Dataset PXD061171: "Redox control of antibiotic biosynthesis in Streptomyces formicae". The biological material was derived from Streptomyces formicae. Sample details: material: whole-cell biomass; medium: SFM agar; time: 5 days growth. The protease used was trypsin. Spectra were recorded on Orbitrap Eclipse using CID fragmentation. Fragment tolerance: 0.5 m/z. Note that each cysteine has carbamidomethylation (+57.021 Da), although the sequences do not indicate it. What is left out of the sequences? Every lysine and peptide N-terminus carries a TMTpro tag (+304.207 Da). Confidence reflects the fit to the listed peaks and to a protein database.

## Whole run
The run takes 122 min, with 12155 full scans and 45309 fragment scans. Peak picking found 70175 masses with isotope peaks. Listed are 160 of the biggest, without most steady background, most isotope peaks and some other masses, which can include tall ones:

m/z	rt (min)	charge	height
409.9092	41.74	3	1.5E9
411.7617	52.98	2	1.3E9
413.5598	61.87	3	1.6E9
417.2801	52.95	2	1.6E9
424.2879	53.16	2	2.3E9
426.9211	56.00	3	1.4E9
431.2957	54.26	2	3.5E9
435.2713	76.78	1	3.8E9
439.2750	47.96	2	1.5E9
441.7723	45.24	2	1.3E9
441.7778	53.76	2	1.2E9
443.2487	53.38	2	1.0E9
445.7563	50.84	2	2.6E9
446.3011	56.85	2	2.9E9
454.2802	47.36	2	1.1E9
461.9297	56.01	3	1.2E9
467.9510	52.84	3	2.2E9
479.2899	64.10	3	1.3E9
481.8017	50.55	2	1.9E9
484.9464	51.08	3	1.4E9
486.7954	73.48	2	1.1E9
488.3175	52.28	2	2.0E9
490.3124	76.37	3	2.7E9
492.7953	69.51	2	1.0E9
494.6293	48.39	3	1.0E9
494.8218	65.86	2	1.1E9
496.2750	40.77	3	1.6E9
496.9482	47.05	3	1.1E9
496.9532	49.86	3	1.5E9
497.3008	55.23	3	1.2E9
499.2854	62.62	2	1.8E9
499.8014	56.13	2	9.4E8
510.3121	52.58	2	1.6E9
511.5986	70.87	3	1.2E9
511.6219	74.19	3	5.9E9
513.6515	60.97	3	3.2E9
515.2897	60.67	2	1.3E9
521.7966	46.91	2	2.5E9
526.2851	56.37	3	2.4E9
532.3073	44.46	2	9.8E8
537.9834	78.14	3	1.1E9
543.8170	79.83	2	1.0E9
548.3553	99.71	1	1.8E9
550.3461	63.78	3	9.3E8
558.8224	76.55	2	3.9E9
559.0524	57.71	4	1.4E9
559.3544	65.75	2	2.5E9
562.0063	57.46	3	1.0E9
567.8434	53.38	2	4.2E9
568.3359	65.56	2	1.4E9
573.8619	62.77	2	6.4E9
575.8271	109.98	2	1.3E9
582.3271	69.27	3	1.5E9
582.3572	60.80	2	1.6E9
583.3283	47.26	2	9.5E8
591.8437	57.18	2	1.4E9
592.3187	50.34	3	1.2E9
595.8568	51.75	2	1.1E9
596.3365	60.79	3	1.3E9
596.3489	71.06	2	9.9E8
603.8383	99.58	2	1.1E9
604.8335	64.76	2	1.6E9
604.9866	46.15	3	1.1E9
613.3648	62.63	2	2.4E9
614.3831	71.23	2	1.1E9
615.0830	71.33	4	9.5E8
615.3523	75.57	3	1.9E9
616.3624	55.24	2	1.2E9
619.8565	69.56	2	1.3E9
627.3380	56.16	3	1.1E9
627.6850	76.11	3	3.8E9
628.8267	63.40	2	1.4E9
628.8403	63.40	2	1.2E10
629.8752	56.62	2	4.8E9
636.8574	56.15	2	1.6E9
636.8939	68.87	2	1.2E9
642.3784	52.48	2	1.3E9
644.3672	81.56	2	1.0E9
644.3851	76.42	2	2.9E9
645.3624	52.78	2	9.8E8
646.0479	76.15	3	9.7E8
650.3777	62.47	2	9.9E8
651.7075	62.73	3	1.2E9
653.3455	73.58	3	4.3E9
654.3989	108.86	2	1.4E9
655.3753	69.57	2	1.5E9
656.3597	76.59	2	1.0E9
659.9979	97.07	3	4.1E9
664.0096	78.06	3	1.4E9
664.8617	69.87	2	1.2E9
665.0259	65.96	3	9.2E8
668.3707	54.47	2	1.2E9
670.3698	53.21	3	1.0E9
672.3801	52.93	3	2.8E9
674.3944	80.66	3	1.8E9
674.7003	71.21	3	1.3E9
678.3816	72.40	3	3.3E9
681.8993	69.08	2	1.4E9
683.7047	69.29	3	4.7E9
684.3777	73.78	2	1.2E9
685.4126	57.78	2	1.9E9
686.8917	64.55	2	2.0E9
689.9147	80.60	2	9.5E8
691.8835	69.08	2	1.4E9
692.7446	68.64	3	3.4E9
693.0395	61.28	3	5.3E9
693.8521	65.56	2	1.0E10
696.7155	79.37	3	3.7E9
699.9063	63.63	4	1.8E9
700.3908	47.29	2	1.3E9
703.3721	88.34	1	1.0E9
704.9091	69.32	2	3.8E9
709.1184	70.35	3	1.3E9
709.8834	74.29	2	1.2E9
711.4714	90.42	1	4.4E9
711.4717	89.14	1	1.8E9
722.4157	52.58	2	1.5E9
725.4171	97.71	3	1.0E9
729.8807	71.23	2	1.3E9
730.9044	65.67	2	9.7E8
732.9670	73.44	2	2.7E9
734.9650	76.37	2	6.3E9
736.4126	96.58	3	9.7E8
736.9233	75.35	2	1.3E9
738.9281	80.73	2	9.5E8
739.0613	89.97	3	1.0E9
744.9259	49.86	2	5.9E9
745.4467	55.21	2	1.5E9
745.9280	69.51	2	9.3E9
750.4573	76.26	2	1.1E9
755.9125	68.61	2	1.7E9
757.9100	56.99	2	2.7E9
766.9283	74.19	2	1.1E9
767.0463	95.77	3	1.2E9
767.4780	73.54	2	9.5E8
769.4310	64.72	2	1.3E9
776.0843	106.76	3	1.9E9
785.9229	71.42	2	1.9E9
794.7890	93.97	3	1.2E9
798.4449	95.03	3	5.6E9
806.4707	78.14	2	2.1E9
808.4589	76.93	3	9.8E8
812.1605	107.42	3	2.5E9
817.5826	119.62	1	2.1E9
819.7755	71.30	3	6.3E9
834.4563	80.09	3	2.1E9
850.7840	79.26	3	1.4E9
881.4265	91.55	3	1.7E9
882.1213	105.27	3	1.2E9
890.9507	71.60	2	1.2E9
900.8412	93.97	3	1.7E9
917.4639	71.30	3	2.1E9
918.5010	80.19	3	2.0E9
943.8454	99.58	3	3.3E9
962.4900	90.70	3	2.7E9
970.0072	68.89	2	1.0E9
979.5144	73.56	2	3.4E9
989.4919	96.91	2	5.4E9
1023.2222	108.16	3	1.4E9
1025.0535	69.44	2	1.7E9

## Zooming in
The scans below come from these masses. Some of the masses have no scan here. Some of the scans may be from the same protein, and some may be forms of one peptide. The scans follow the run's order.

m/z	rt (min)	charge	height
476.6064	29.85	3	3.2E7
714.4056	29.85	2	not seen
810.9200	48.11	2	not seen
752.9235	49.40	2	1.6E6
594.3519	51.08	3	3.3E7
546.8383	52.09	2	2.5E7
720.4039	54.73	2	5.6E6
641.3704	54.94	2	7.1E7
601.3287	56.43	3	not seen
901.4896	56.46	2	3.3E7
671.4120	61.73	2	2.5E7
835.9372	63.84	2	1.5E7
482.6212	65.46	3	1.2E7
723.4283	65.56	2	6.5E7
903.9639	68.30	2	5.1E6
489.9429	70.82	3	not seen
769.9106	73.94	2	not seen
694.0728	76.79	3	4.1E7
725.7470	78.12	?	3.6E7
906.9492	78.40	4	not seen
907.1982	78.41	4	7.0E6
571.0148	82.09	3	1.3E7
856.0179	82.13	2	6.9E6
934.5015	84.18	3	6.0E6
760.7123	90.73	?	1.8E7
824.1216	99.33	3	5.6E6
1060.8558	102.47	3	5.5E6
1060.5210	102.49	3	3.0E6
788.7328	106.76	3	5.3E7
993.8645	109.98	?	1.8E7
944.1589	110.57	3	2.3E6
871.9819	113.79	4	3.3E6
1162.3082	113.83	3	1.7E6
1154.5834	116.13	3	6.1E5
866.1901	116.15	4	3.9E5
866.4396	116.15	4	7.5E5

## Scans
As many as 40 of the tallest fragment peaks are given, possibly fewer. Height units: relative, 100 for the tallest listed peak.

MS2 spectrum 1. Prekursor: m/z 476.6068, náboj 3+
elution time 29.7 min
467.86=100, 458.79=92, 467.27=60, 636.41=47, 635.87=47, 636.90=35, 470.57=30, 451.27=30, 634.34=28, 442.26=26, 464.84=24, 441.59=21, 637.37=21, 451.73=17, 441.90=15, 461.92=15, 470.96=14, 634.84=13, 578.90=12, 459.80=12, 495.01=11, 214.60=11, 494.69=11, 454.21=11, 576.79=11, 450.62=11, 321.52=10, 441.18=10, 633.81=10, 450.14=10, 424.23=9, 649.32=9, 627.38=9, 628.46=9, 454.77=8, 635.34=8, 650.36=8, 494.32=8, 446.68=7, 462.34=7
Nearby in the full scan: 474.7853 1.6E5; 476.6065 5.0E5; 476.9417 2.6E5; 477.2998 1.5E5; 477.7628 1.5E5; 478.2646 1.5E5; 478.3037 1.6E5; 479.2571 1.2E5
Candidate: HISGTAERPR (confidence 90%)
Peak assignments:
ion	m/z
b1	442.26
b8++	578.90
b9++	627.38

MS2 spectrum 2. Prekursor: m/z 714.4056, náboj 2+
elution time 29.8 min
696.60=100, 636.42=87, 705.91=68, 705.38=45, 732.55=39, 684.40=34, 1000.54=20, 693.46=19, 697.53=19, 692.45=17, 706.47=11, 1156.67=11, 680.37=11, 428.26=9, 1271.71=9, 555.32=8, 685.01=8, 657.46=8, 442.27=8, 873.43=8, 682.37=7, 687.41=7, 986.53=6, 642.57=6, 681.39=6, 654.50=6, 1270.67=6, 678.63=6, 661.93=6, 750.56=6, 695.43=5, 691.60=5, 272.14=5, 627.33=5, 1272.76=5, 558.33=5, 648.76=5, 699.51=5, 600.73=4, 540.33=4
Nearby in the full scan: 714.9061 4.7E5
Candidate: HISGTAERPR (confidence 99%)
Peak assignments:
ion	m/z
precursor-H2O++	705.38
b7	1000.54
b8	1156.67
y3	428.26
b2	555.32
b1	442.27
y8	873.43
b4-NH3	682.37
y9	986.53
b3	642.57
y2	272.14
b9++	627.33
b4	699.51
y4-NH3	540.33

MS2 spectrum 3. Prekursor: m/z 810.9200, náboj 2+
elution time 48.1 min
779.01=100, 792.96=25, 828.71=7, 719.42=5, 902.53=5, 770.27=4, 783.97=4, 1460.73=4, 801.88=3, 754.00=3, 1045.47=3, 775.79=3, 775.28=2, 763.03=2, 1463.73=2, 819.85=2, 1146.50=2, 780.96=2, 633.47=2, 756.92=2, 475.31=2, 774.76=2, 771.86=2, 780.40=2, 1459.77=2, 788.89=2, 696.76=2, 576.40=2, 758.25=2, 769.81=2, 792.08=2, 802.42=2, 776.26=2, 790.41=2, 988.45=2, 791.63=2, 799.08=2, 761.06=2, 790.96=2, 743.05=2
Candidate: GLTGPTAPGEM(+15.99)NR (confidence 90%)
Peak assignments:
ion	m/z
y6	719.42
b7	902.53
precursor-H2O++	801.88
y10	1045.47
y11	1146.50
b4	633.47
b2	475.31
b3	576.40

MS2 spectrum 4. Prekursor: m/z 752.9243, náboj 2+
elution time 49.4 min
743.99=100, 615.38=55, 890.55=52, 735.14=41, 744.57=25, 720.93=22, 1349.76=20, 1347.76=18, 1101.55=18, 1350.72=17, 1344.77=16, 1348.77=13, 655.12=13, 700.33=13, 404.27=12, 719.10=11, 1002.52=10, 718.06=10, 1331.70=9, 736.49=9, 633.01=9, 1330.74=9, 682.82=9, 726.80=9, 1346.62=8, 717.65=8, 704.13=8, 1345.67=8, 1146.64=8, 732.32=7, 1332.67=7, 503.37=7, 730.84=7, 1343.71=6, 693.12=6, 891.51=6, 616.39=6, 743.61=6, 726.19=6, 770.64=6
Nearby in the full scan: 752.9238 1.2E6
Candidate: not identified

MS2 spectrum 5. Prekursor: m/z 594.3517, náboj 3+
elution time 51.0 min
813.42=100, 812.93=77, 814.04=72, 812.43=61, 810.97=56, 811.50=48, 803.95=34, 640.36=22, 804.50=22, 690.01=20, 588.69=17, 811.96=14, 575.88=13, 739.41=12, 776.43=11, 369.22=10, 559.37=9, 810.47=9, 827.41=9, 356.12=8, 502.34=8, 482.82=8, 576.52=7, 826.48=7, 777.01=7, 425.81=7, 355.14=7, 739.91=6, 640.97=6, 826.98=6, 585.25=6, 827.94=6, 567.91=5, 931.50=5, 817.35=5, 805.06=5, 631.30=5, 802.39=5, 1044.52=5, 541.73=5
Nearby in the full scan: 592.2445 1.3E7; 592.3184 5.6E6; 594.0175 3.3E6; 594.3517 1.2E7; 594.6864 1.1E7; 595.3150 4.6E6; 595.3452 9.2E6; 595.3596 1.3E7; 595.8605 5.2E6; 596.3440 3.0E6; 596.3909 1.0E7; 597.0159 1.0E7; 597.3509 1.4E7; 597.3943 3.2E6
Candidate: KINGEEVVER (confidence 99%)
Peak assignments:
ion	m/z
b9++	803.95
b6++	640.36
b7++	690.01
precursor-H2O+++	588.69
b5++	575.88
b8++	739.41
b1++	369.22
y4	502.34
b3++	482.82
b2++	425.81
y8	931.50
y7	817.35
y5	631.30
y9	1044.52

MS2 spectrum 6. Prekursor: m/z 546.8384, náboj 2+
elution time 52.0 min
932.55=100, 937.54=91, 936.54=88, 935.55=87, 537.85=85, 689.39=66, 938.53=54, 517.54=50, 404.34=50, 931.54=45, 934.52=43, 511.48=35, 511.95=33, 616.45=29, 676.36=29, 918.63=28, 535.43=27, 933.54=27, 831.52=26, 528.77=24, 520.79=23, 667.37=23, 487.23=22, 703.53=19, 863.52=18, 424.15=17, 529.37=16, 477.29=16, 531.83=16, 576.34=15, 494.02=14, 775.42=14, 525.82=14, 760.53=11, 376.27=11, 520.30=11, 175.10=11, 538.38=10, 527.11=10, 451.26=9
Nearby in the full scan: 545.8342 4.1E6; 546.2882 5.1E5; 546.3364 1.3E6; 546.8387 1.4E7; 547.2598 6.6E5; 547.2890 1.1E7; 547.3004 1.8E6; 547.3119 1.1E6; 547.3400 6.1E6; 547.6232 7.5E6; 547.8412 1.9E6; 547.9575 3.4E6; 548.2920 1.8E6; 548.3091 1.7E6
Candidate: VLVSGASR (confidence 99%)
Peak assignments:
ion	m/z
precursor-H2O++	537.85
y7	689.39
b2	517.54
b1	404.34
b3	616.45
b7	918.63
b6	831.52
b4	703.53
y5	477.29
y6	576.34
b5	760.53
a1	376.27
y1	175.10

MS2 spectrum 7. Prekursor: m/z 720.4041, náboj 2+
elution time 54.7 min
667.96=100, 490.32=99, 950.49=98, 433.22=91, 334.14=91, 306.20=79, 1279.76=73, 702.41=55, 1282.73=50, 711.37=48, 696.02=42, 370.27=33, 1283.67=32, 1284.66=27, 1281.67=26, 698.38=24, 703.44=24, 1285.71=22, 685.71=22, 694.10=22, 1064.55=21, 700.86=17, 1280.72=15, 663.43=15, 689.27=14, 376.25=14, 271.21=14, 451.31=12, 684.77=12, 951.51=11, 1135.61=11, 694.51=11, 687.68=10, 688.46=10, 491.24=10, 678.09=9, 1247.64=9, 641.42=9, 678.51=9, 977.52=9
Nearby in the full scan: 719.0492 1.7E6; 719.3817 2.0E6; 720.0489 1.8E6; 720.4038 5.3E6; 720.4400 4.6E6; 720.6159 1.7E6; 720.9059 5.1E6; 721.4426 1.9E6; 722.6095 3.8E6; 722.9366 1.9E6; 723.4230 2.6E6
Candidate: ASASTLDTTIR (confidence 55%)
Peak assignments:
ion	m/z
y4	490.32
b7	950.49
precursor-H2O++	711.37
y10	1064.55
b1	376.25
y2-NH3	271.21
b7 isotope	951.51
y4 isotope	491.24
b10-H2O	1247.64
y9	977.52

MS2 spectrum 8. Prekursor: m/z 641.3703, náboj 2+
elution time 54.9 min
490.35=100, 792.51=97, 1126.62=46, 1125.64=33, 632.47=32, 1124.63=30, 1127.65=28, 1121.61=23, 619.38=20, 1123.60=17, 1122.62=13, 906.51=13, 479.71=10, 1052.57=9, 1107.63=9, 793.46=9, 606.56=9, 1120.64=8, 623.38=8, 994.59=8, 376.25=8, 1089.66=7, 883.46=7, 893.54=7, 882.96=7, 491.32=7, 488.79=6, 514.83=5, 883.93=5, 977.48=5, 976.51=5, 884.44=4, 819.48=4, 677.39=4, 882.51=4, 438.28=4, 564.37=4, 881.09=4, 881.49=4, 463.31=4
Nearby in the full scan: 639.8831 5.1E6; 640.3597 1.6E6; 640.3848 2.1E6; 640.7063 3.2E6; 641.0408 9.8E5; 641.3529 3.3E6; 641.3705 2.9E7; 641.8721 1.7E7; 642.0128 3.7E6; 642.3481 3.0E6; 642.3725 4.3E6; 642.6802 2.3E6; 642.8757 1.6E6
Candidate: ASTLDTTIR (confidence 99%)
Peak assignments:
ion	m/z
y4	490.35
b5	792.51
precursor-H2O++	632.47
y8	906.51
b8	1107.63
b5 isotope	793.46
b7	994.59
b1	376.25
b8-H2O	1089.66
b6	893.54
y4 isotope	491.32
b7-H2O	976.51
y7	819.48
b4	677.39
b3	564.37
b2	463.31

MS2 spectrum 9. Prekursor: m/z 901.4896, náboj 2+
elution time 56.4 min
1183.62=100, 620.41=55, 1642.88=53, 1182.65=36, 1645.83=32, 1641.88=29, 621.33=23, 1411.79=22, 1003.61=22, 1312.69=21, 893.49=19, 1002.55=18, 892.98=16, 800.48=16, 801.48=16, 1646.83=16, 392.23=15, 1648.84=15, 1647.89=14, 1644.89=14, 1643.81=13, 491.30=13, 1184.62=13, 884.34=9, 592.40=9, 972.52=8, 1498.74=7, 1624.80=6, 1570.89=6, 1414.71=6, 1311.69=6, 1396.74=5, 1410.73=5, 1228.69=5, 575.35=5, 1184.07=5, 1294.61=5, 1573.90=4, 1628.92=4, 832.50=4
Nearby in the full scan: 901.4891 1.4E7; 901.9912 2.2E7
Candidate: SVEPNGNPQSVLTR (confidence 90%)
Peak assignments:
ion	m/z
b3	620.41
y11	1182.65
b3 isotope	621.33
b7	1002.55
y7	800.48
b1	392.23
b2	491.30
a3	592.40
y12	1311.69
b11-NH3	1396.74
y13	1410.73
y5	575.35
y12-NH3	1294.61

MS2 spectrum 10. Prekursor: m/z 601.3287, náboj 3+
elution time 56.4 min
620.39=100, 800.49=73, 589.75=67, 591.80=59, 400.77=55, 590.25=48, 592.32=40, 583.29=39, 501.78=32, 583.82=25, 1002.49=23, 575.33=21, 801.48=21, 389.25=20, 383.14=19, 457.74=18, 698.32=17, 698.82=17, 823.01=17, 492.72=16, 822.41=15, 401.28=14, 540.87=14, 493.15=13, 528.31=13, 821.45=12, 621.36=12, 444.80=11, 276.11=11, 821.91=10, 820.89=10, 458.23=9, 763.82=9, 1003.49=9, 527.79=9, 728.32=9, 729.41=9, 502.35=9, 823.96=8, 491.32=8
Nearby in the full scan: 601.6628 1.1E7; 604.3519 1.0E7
Same neutral mass as scan 9, in a different charge state and at about the same time. Shared peaks include that scan's b2, b3, b7, y5 and y7.
Candidate: SVEPNGNPQSVLTR (confidence 99%)
Peak assignments:
ion	m/z
b3	620.39
y7	800.49
y11++	591.80
y7++	400.77
b7++	501.78
b7	1002.49
y5	575.33
y7 isotope	801.48
y3	389.25
y8++	457.74
b11-H2O++	698.32
b7-H2O++	492.72
b3 isotope	621.36
y2	276.11
b12++	763.82
b7 isotope	1003.49
b2	491.32

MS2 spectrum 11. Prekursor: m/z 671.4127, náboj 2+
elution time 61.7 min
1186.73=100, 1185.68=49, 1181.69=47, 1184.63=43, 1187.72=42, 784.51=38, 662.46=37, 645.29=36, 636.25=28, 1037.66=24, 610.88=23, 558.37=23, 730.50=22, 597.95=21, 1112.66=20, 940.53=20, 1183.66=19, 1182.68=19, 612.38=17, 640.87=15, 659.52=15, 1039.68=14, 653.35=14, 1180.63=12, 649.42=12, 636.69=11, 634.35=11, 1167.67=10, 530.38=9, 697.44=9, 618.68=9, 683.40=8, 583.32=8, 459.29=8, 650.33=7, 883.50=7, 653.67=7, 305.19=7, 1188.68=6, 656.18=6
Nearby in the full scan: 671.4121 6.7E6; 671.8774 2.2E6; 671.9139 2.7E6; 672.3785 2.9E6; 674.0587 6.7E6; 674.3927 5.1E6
Candidate: PGVTAPIVGAR (confidence 99%)
Peak assignments:
ion	m/z
y8	784.51
precursor-H2O++	662.46
b3	558.37
b5	730.50
y10	940.53
y6	612.38
b4	659.52
b8	1039.68
b10	1167.67
a3	530.38
y7	683.40
b2	459.29
y9	883.50

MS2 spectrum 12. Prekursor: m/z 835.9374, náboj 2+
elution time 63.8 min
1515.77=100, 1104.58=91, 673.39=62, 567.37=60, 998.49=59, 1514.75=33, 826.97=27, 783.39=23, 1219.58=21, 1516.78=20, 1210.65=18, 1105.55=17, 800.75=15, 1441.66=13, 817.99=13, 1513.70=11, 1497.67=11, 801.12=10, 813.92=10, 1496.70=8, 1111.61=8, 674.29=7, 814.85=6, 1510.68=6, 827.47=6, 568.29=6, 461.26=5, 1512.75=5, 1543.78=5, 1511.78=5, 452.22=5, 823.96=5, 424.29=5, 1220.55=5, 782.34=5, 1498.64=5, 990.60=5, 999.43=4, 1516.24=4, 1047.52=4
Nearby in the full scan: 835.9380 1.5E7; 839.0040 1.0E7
Candidate: FDGGTTDLVSQAR (confidence 99%)
Peak assignments:
ion	m/z
y11	1104.58
y6	673.39
b2	567.37
b7	998.49
precursor-H2O++	826.97
y12	1219.58
b9	1210.65
y11 isotope	1105.55
b12	1496.70
b8	1111.61
y6 isotope	674.29
b2 isotope	568.29
y4	461.26
b1	452.22
a1	424.29
y12 isotope	1220.55
b5	782.34
y9	990.60
b7 isotope	999.43
y10	1047.52

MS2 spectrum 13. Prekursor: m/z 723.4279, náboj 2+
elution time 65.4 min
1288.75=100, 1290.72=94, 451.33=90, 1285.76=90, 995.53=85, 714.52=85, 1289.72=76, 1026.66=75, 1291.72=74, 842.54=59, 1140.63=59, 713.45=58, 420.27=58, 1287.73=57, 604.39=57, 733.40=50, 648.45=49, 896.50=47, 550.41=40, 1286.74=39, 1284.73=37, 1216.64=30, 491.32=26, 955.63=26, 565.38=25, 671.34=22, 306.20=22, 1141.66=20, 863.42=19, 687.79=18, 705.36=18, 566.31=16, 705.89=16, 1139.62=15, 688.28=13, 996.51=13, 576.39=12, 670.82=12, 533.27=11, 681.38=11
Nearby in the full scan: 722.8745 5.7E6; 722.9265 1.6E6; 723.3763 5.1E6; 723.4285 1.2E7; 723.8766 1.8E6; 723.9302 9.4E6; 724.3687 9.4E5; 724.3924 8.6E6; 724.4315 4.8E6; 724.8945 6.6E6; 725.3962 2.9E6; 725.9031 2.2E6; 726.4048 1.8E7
Candidate: DAIEYVK (confidence 99%)
Peak assignments:
ion	m/z
y1	451.33
b6	995.53
precursor-H2O++	714.52
y6	1026.66
y4	842.54
y3	713.45
b1	420.27
b3	604.39
b4	733.40
b5	896.50
y2	550.41
b2	491.32
y5	955.63
b6 isotope	996.51
a3	576.39

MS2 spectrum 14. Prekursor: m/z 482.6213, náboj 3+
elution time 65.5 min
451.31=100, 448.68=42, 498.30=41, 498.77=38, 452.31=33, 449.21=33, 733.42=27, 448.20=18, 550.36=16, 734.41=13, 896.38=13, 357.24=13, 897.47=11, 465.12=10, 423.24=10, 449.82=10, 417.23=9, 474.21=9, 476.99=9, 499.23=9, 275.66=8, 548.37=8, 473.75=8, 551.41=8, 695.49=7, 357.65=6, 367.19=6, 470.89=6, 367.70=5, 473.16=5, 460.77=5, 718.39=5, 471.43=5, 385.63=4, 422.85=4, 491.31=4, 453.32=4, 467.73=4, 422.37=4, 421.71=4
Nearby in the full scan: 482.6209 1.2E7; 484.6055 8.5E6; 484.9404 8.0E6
Same neutral mass as scan 13, in a different charge state and at about the same time. The peaks in common include that scan's b2, b4, b5, y1 and y2.
Candidate: DAIEYVK (confidence 99%)
Peak assignments:
ion	m/z
y1	451.31
b5++	448.68
b6++	498.30
y1 isotope	452.31
b4	733.42
y2	550.36
b4 isotope	734.41
b5	896.38
y3++	357.24
precursor-H2O+++	476.99
y2++	275.66
y2 isotope	551.41
y3-H2O	695.49
b4++	367.19
b2-H2O	473.16
b2	491.31
y4++	421.71

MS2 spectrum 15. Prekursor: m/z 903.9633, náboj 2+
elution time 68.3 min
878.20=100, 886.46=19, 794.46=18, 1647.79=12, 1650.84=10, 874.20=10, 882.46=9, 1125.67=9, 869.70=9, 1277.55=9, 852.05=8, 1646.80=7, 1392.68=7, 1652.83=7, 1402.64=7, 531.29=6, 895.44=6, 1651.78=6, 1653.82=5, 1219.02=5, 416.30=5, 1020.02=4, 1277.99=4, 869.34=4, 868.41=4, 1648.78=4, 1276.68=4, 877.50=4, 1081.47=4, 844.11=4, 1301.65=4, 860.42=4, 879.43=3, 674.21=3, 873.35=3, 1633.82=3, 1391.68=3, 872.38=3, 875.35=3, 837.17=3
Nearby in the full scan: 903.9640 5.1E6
Candidate: TTGYFTSVDDVAAR (confidence 60%)
Peak assignments:
ion	m/z
b5	874.20
y5	531.29
y4	416.30
b9	1276.68
b10	1391.68
b5 isotope	875.35

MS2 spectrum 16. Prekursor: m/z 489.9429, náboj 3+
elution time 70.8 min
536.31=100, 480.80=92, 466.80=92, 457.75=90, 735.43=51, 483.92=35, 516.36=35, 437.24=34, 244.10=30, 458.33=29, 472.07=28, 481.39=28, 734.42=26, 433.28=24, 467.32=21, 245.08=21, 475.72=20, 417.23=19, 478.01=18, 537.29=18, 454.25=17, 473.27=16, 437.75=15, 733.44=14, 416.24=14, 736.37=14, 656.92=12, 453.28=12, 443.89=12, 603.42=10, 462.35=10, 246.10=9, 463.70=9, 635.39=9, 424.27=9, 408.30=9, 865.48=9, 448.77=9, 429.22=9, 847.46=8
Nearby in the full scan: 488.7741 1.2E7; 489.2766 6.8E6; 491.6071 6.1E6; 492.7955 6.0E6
Candidate: AAGVETVVFDR (confidence 99%)
Peak assignments:
ion	m/z
y4	536.31
b7++	466.80
b7-H2O++	457.75
precursor-H2O+++	483.92
b8++	516.36
y3	437.24
y7++	433.28
b6++	417.23
y4 isotope	537.29
b4	603.42
y5	635.39
b6-H2O++	408.30
y7	865.48
b2-H2O	429.22

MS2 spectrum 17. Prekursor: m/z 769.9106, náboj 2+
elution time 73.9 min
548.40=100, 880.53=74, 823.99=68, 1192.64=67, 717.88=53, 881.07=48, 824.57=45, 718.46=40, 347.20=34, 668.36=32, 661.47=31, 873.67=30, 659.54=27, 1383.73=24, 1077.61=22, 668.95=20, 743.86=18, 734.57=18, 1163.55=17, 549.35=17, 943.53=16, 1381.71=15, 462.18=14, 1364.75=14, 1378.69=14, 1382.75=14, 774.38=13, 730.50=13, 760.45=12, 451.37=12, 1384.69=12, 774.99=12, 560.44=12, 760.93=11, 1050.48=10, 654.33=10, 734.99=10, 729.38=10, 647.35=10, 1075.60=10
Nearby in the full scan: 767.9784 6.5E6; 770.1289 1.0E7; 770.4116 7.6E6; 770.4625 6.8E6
Candidate: ALAVAFAEN(+0.98)GDR (confidence 99%)
Peak assignments:
ion	m/z
y8	880.53
b9	1192.64
y3	347.20
b4	659.54
b8	1077.61
y11	1163.55
y4	462.18
b11	1364.75
b5	730.50
b3	560.44
precursor-H2O++	760.93
y10	1050.48

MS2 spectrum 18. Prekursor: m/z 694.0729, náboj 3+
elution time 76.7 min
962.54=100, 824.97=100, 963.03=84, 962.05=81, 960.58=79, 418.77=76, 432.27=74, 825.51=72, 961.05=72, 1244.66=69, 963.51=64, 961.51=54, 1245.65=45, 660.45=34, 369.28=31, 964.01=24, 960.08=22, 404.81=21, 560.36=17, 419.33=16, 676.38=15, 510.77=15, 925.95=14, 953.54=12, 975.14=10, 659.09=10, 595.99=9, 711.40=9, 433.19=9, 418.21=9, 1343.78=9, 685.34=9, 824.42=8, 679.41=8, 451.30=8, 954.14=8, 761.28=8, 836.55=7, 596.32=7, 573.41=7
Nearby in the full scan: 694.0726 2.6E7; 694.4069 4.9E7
Candidate: KVPSVAETIDWAR (confidence 99%)
Peak assignments:
ion	m/z
b10++	824.97
b2++	418.77
y3	432.27
y11	1244.66
y11 isotope	1245.65
y5 or b7++	660.45
b1++	369.28
b5++	560.36
b4++	510.77
b12++	953.54
b6++	595.99
b8++	711.40
y3 isotope	433.19
y12	1343.78
y6	761.28
b2	836.55

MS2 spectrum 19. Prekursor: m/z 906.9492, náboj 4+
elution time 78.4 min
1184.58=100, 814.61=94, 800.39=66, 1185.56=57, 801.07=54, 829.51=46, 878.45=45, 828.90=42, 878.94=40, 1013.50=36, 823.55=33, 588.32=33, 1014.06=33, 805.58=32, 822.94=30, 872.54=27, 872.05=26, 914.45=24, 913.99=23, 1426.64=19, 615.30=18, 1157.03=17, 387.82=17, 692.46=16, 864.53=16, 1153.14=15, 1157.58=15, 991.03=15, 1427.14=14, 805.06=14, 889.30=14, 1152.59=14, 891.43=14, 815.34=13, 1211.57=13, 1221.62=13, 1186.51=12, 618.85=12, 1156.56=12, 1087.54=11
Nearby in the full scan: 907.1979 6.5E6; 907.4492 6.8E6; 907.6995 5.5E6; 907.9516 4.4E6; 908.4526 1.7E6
Candidate: TRPDWYLFTDGVAPGPPEHPGETPDQVGER (confidence 90%)
Peak assignments:
ion	m/z
y11	1184.58
b19+++	814.61
y7	800.39
y11 isotope	1185.56
b12++	878.45
b11++	828.90
y20++ or b25+++	1013.50
y5	588.32
y15++	822.94
b13++	914.45
y26++	1426.64
b4++	387.82
b8++	692.46
b15++	991.03
y25+++	889.30
b18++	1152.59
b7++	618.85
y10	1087.54

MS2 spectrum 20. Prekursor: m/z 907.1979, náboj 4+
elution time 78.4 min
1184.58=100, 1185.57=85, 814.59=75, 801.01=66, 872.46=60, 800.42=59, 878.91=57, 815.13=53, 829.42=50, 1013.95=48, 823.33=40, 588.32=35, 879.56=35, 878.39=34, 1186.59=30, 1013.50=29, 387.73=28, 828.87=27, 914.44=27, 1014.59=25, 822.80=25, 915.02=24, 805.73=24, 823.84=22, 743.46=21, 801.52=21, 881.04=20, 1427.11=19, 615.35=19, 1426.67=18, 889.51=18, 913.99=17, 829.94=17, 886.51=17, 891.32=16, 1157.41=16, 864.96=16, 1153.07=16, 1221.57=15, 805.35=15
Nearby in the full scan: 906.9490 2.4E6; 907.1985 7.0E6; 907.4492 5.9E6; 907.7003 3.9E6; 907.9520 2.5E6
Candidate: TRPDWYLFTDGVAPGPPEHPGETPDQVGER as its M+1 isotope (confidence 90%)
Peak assignments:
ion	m/z
y11	1184.58
y11 isotope	1185.57
b19+++	814.59
y7	800.42
b12++	878.91
y20++	1013.95
y15++	823.33
y5	588.32
b4++	387.73
b11++ or y24-H2O+++	828.87
b13++	914.44
y25+++	889.51
b18++	1153.07
b19++	1221.57

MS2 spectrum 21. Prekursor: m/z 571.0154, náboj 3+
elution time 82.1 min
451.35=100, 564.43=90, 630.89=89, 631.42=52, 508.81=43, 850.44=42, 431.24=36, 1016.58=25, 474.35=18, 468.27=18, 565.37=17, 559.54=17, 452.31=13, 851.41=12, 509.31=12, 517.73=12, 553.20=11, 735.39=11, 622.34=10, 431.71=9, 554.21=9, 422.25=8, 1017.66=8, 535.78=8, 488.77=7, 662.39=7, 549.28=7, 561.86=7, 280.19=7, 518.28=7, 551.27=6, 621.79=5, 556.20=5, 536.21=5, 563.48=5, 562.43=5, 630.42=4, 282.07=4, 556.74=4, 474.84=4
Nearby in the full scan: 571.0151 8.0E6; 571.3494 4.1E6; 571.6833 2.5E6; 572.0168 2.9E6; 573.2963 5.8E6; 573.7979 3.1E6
Candidate: YPGLDPSLIK (confidence 99%)
Peak assignments:
ion	m/z
y1	451.35
y2	564.43
b9++	630.89
b7-H2O++	508.81
b5	850.44
y5++	431.24
b7-H2O	1016.58
b6++	474.35
b1	468.27
y1 isotope	452.31
b5 isotope	851.41
b7++	517.73
b4	735.39
b3 or y9++	622.34
y5-H2O++	422.25
b7-H2O isotope	1017.66
y6++	488.77

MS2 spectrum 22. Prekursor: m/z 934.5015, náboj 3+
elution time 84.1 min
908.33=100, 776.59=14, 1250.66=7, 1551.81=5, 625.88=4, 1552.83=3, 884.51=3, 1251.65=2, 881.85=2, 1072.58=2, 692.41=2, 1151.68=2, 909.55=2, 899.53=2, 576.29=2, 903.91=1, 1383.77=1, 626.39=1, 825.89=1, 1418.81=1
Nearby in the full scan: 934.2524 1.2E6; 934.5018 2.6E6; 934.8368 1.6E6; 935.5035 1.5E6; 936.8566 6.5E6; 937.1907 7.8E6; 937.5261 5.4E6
Candidate: YIDSTPGIVPAPLTPEETAEIQR (confidence 60%)
Peak assignments:
ion	m/z
y14++	776.59
b9	1250.66
y14	1551.81
b9++	625.88
y14 isotope	1552.83
b5	884.51
b9 isotope	1251.65
y9	1072.58
b8	1151.68
y12	1383.77
b11	1418.81

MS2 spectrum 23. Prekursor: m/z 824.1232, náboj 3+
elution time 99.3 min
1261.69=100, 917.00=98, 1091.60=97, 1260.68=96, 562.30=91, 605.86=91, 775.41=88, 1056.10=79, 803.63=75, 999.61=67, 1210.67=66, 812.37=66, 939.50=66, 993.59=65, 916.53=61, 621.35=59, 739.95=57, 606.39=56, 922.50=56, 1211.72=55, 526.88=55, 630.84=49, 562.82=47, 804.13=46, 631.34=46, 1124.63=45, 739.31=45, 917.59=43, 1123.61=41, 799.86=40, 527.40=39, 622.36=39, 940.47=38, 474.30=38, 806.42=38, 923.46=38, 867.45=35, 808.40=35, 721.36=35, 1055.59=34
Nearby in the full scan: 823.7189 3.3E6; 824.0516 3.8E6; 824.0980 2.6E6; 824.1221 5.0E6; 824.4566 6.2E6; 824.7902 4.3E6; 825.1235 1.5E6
Candidate: LAETGYLASPAVATTVFLADR (confidence 90%)
Peak assignments:
ion	m/z
b19++	1091.60
y12	1260.68
b13++	775.41
b9	1210.67
b6	939.50
y9	993.59
y5	621.35
y8	922.50
b9 isotope	1211.72
y12++	630.84
b12++	739.31
b8	1123.61
b6 isotope	940.47
y4	474.30
y8 isotope	923.46
b18++	1055.59

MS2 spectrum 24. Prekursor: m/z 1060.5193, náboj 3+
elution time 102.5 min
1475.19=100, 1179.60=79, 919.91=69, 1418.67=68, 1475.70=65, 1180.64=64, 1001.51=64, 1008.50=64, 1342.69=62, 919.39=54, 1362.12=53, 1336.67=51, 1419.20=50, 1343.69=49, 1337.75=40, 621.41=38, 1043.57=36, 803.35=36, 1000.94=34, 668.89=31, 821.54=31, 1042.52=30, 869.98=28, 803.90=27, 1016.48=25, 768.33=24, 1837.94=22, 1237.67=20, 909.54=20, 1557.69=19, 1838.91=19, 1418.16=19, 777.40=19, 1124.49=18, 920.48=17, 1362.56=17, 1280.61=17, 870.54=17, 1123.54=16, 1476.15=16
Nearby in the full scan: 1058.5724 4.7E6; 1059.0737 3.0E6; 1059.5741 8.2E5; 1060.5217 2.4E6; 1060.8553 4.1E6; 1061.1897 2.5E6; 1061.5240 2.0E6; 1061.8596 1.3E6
Candidate: AFWEAGGTLVDTADVYGDGEAEYLLGR (confidence 90%)
Peak assignments:
ion	m/z
b25++	1475.19
y11	1179.60
b15++	919.91
b24++	1418.67
y11 isotope	1180.64
y12	1342.69
b23++	1362.12
b10	1336.67
y12 isotope	1343.69
b10 isotope	1337.75
y5	621.41
b16++	1000.94
y7	821.54
b14++	869.98
b13-H2O++ or b13-NH3++	803.90
b15	1837.94
b9	1237.67
b5	909.54
b15 isotope	1838.91
b12++	777.40
b8	1124.49

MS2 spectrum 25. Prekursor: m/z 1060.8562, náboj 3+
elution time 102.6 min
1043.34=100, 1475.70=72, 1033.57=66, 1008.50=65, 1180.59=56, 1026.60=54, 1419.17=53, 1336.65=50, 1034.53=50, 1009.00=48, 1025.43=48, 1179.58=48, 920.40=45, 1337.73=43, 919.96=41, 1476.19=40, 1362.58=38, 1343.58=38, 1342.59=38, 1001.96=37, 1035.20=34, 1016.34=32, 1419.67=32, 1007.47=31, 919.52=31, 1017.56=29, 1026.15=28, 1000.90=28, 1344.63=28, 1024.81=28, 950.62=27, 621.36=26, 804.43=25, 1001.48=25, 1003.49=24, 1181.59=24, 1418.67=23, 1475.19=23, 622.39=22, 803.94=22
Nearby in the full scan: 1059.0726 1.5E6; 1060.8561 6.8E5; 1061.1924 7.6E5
Candidate: AFWEAGGTLVDTADVYGDGEAEYLLGR as its M+1 isotope (confidence 60%)
Peak assignments:
ion	m/z
b10	1336.65
y11	1179.58
b10 isotope	1337.73
b15++	919.96
y12 isotope	1343.58
y12	1342.59
y9	1007.47
b16++	1000.90
y8	950.62
y5	621.36
y7-NH3	804.43
b25++	1475.19

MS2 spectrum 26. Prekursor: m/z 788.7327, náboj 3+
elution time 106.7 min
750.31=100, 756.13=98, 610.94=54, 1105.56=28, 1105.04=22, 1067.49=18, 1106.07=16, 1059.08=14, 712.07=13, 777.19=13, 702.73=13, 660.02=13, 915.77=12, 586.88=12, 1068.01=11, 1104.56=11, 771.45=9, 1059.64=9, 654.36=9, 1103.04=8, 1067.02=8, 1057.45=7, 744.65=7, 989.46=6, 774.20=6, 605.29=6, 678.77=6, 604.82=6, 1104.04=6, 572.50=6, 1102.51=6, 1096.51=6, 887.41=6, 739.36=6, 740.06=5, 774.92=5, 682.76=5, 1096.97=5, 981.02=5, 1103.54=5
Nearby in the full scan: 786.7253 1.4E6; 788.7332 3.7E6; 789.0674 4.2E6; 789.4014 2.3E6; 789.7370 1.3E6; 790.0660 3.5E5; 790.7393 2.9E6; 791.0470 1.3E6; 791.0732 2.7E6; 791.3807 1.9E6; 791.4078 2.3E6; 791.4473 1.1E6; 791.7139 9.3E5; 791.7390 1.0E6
Candidate: unidentified

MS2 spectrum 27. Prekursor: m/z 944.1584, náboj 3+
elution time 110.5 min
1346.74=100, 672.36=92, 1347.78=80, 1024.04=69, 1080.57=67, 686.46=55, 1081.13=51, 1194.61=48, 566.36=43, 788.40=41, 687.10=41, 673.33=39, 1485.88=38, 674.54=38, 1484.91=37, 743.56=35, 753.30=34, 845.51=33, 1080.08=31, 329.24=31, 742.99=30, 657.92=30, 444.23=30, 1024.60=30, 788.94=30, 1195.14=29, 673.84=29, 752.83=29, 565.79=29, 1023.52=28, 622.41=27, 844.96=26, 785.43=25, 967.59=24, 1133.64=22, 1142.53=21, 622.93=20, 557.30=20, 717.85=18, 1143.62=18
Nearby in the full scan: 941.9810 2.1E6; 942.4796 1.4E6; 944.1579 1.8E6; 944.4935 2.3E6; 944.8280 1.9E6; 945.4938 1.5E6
Candidate: GTAAETLGAEDLAALDELLDIDGPR (confidence 90%)
Peak assignments:
ion	m/z
y6	672.36
b19++	1080.57
b21++	1194.61
b14++	788.40
y6 isotope	673.33
b13++	753.30
y3	329.24
y4	444.23
b18++	1023.52
b15++	844.96
y7	785.43
y10	1142.53
y5	557.30
b12++	717.85
y10 isotope	1143.62

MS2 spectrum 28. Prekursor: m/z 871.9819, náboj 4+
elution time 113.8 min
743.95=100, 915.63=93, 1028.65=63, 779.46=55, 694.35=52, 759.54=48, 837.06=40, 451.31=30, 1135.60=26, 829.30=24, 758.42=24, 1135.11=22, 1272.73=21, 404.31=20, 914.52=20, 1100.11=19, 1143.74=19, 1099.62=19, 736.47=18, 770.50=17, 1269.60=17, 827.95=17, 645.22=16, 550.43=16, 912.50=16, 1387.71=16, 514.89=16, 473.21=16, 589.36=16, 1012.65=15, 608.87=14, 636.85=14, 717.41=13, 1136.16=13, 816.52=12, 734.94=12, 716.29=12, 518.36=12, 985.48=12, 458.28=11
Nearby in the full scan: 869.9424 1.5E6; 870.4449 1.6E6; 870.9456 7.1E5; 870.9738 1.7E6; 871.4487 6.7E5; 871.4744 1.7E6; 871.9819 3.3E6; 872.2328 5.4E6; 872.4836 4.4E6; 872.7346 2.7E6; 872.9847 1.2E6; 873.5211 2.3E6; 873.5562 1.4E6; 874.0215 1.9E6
Candidate: VLLADVALAVCAATLAIQTSATRM(+15.99)LYAMAR (confidence 90%)
Peak assignments:
ion	m/z
b6	915.63
y19++	1028.65
y12++	694.35
b14++	837.06
y13++	758.42
b1	404.31
b20++	1143.74
b8 or y20-H2O++	1099.62
y11-NH3 or b10	1269.60
y12	1387.71
b5	816.52
b17++	985.48

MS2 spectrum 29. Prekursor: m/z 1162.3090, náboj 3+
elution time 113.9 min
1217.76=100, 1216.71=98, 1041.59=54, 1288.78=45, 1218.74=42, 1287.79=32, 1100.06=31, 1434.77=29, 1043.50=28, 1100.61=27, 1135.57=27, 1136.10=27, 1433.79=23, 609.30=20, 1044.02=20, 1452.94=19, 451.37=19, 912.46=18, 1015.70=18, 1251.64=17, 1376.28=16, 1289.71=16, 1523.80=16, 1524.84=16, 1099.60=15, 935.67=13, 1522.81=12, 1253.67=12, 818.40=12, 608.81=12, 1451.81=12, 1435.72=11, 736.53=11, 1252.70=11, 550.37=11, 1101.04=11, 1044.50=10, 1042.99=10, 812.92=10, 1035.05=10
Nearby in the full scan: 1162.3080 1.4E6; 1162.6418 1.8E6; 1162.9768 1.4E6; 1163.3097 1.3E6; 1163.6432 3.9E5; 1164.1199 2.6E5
Candidate: LYEADELLSIATQADFLAPLAQAGEVK (confidence 90%)
Peak assignments:
ion	m/z
y9	1216.71
y10	1287.79
b17++	1100.06
b16++	1043.50
b18++	1135.57
b10-H2O	1433.79
y25++	1452.94
y1	451.37
b14++	912.46
b8	1251.64
y6	935.67
b11	1522.81
y9++	608.81
b10	1451.81
y4	736.53
b8 isotope	1252.70
y2	550.37

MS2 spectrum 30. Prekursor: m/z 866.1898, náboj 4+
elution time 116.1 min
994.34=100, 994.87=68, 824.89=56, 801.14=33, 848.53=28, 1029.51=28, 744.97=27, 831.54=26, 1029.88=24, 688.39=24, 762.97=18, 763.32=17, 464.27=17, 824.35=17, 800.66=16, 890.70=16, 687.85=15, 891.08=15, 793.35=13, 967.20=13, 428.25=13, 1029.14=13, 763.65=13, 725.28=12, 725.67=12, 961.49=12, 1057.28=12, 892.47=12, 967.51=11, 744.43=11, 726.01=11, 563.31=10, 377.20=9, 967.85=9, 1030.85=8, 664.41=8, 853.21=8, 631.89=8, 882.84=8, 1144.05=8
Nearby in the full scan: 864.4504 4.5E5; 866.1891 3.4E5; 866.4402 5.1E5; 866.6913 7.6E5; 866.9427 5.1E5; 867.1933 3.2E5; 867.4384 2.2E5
Candidate: SEDRPGDDAESDWPAQILLAVVETVSTTR (confidence 90%)
Peak assignments:
ion	m/z
y15++	801.14
y4	464.27
y7	793.35
b15++	967.20
y8	892.47
y5	563.31
y3	377.20
y6	664.41
b13++	882.84

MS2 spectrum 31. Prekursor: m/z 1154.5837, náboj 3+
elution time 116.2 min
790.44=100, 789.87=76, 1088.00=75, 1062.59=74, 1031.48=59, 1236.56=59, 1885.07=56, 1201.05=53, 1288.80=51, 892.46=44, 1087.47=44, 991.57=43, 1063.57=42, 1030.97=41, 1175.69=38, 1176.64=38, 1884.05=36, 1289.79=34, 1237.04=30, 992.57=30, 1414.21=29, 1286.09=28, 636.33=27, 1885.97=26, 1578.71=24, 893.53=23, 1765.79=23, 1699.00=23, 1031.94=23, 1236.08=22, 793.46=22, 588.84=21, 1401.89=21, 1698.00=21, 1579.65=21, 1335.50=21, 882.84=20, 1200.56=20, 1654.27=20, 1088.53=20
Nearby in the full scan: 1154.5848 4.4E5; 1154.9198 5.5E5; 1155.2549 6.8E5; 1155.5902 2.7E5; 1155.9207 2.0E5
The same neutral mass as scan 30, at another charge and at about the same time. Recurring here: scan 30's b13++, y7 and y8.
Candidate: SEDRPGDDAESDWPAQILLAVVETVSTTR (confidence 90%)
Peak assignments:
ion	m/z
b12++	789.87
b17++	1088.00
y10	1062.59
b20++	1236.56
y12	1288.80
y8	892.46
y9	991.57
y10 isotope	1063.57
b16++	1030.97
y11	1175.69
y17	1884.05
y12 isotope	1289.79
y9 isotope	992.57
y26++	1414.21
b21++	1286.09
b3	636.33
b12	1578.71
y8 isotope	893.53
y16 isotope	1699.00
y7	793.46
y13	1401.89
y16	1698.00
b12 isotope	1579.65
b22++ or y25++	1335.50
b13++	882.84
b19++	1200.56

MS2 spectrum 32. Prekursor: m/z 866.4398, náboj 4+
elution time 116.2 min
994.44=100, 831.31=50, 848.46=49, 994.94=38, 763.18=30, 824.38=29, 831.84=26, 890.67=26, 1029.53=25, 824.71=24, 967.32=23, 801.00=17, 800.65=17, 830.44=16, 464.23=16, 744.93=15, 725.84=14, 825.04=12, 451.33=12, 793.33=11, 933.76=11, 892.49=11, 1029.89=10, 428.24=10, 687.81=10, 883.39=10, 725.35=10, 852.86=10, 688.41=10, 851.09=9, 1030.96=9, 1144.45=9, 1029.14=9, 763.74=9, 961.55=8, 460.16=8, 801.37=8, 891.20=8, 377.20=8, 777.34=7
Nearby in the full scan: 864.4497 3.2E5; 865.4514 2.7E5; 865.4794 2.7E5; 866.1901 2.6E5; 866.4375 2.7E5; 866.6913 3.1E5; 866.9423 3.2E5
Candidate: SEDRPGDDAESDWPAQILLAVVETVSTTR as its M+1 isotope (confidence 90%)
Peak assignments:
ion	m/z
b15++	967.32
y15++	801.00
y4	464.23
y7	793.33
y8	892.49
b18++	1144.45
y3	377.20

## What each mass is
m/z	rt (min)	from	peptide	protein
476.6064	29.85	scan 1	HISGTAERPR	rplR
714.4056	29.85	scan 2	HISGTAERPR	rplR
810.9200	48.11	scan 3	GLTGPTAPGEM(+15.99)NR	Putative secreted solute-binding protein (A0A291QB37)
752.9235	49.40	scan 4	unknown	-
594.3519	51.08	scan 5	KINGEEVVER	NADH dehydrogenase (A0A291Q392)
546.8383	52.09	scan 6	VLVSGASR	3-oxoacyl-[acyl-carrier protein] reductase (A0A291Q5M2)
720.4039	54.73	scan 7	ASASTLDTTIR (uncertain)	rplR, if the peptide is right
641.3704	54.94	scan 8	ASTLDTTIR	rplR
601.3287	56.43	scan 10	SVEPNGNPQSVLTR	Putative secreted solute-binding protein (A0A291QB37)
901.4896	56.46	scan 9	SVEPNGNPQSVLTR	Putative secreted solute-binding protein (A0A291QB37)
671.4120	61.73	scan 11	PGVTAPIVGAR	L-fuco-beta-pyranose dehydrogenase (A0A291Q473)
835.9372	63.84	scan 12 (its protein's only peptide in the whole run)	FDGGTTDLVSQAR	Uncharacterized protein (A0A291QGN4) (rests on one peptide)
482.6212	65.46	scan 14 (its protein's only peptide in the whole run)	DAIEYVK	Acetyl-coenzyme A carboxyl transferase alpha chain (A0A291QE44) (rests on one peptide)
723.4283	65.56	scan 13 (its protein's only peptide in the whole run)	DAIEYVK	Acetyl-coenzyme A carboxyl transferase alpha chain (A0A291QE44) (rests on one peptide)
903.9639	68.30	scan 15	TTGYFTSVDDVAAR (uncertain)	MoxR-like ATPase (A0A291Q1V2), if the peptide is right
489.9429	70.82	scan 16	AAGVETVVFDR	rplR
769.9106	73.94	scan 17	ALAVAFAEN(+0.98)GDR	3-oxoacyl-[acyl-carrier protein] reductase (A0A291Q5M2)
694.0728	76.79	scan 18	KVPSVAETIDWAR	MoxR-like ATPase (A0A291Q1V2)
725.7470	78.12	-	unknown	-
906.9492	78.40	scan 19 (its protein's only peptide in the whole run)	TRPDWYLFTDGVAPGPPEHPGETPDQVGER	Putative phosphoglycerate mutase family protein (A0A291QJ76) (rests on one peptide)
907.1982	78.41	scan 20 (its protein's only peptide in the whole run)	TRPDWYLFTDGVAPGPPEHPGETPDQVGER as its M+1 isotope	Putative phosphoglycerate mutase family protein (A0A291QJ76) (rests on one peptide)
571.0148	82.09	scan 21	YPGLDPSLIK	NADH dehydrogenase (A0A291Q392)
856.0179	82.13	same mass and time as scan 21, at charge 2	YPGLDPSLIK	NADH dehydrogenase (A0A291Q392)
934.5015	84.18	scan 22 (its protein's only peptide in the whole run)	YIDSTPGIVPAPLTPEETAEIQR (uncertain)	ddl, if the peptide is right (rests on one peptide)
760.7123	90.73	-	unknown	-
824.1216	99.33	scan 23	LAETGYLASPAVATTVFLADR	MoxR-like ATPase (A0A291Q1V2)
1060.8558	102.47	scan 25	AFWEAGGTLVDTADVYGDGEAEYLLGR as its M+1 isotope (uncertain)	L-fuco-beta-pyranose dehydrogenase (A0A291Q473), if the peptide is right
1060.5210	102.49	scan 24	AFWEAGGTLVDTADVYGDGEAEYLLGR	L-fuco-beta-pyranose dehydrogenase (A0A291Q473)
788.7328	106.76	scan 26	unknown	-
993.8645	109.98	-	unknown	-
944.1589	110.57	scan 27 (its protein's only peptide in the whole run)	GTAAETLGAEDLAALDELLDIDGPR	Putative methyltransferase (A0A291QLT4) (rests on one peptide)
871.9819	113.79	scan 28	VLLADVALAVCAATLAIQTSATRM(+15.99)LYAMAR	-
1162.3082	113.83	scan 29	LYEADELLSIATQADFLAPLAQAGEVK	Putative secreted solute-binding protein (A0A291QB37)
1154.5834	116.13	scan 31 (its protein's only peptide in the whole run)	SEDRPGDDAESDWPAQILLAVVETVSTTR	Putative restriction endonuclease domain-containing protein (A0A291QC35) (rests on one peptide)
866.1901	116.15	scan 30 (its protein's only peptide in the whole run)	SEDRPGDDAESDWPAQILLAVVETVSTTR	Putative restriction endonuclease domain-containing protein (A0A291QC35) (rests on one peptide)
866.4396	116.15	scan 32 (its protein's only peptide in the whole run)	SEDRPGDDAESDWPAQILLAVVETVSTTR as its M+1 isotope	Putative restriction endonuclease domain-containing protein (A0A291QC35) (rests on one peptide)

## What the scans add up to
- Scans 1, 2, 8 and 16: 3 peptides of Large ribosomal subunit protein uL18 (rplR, A0A291QDP9). These scans cover residues 28-37, 63-71 and 94-104 of its 127 residues. Scan 7 may belong here too.
- Scans 3, 9, 10 and 29: 3 peptides of Putative secreted solute-binding protein (KY5_3679c, A0A291QB37). These scans cover residues 115-141, 246-258 and 400-413 of its 425 residues.
- Scans 5 and 21: 2 peptides of NADH dehydrogenase (KY5_0937, A0A291Q392). These scans cover residues 93-102 and 191-200 of its 448 residues.
- Scans 6 and 17: 2 peptides of 3-oxoacyl-[acyl-carrier protein] reductase (KY5_1820, A0A291Q5M2). These scans cover residues 10-17 and 22-33 of its 255 residues.
- Scans 11 and 24: 2 peptides of L-fuco-beta-pyranose dehydrogenase (KY5_1503, A0A291Q473). These scans cover residues 37-63 and 274-284 of its 326 residues. Scan 25 may belong here too.
- Scans 18 and 23: 2 peptides of MoxR-like ATPase (KY5_0457, A0A291Q1V2). These scans cover residues 16-36 and 236-248 of its 289 residues. Scan 15 may belong here too.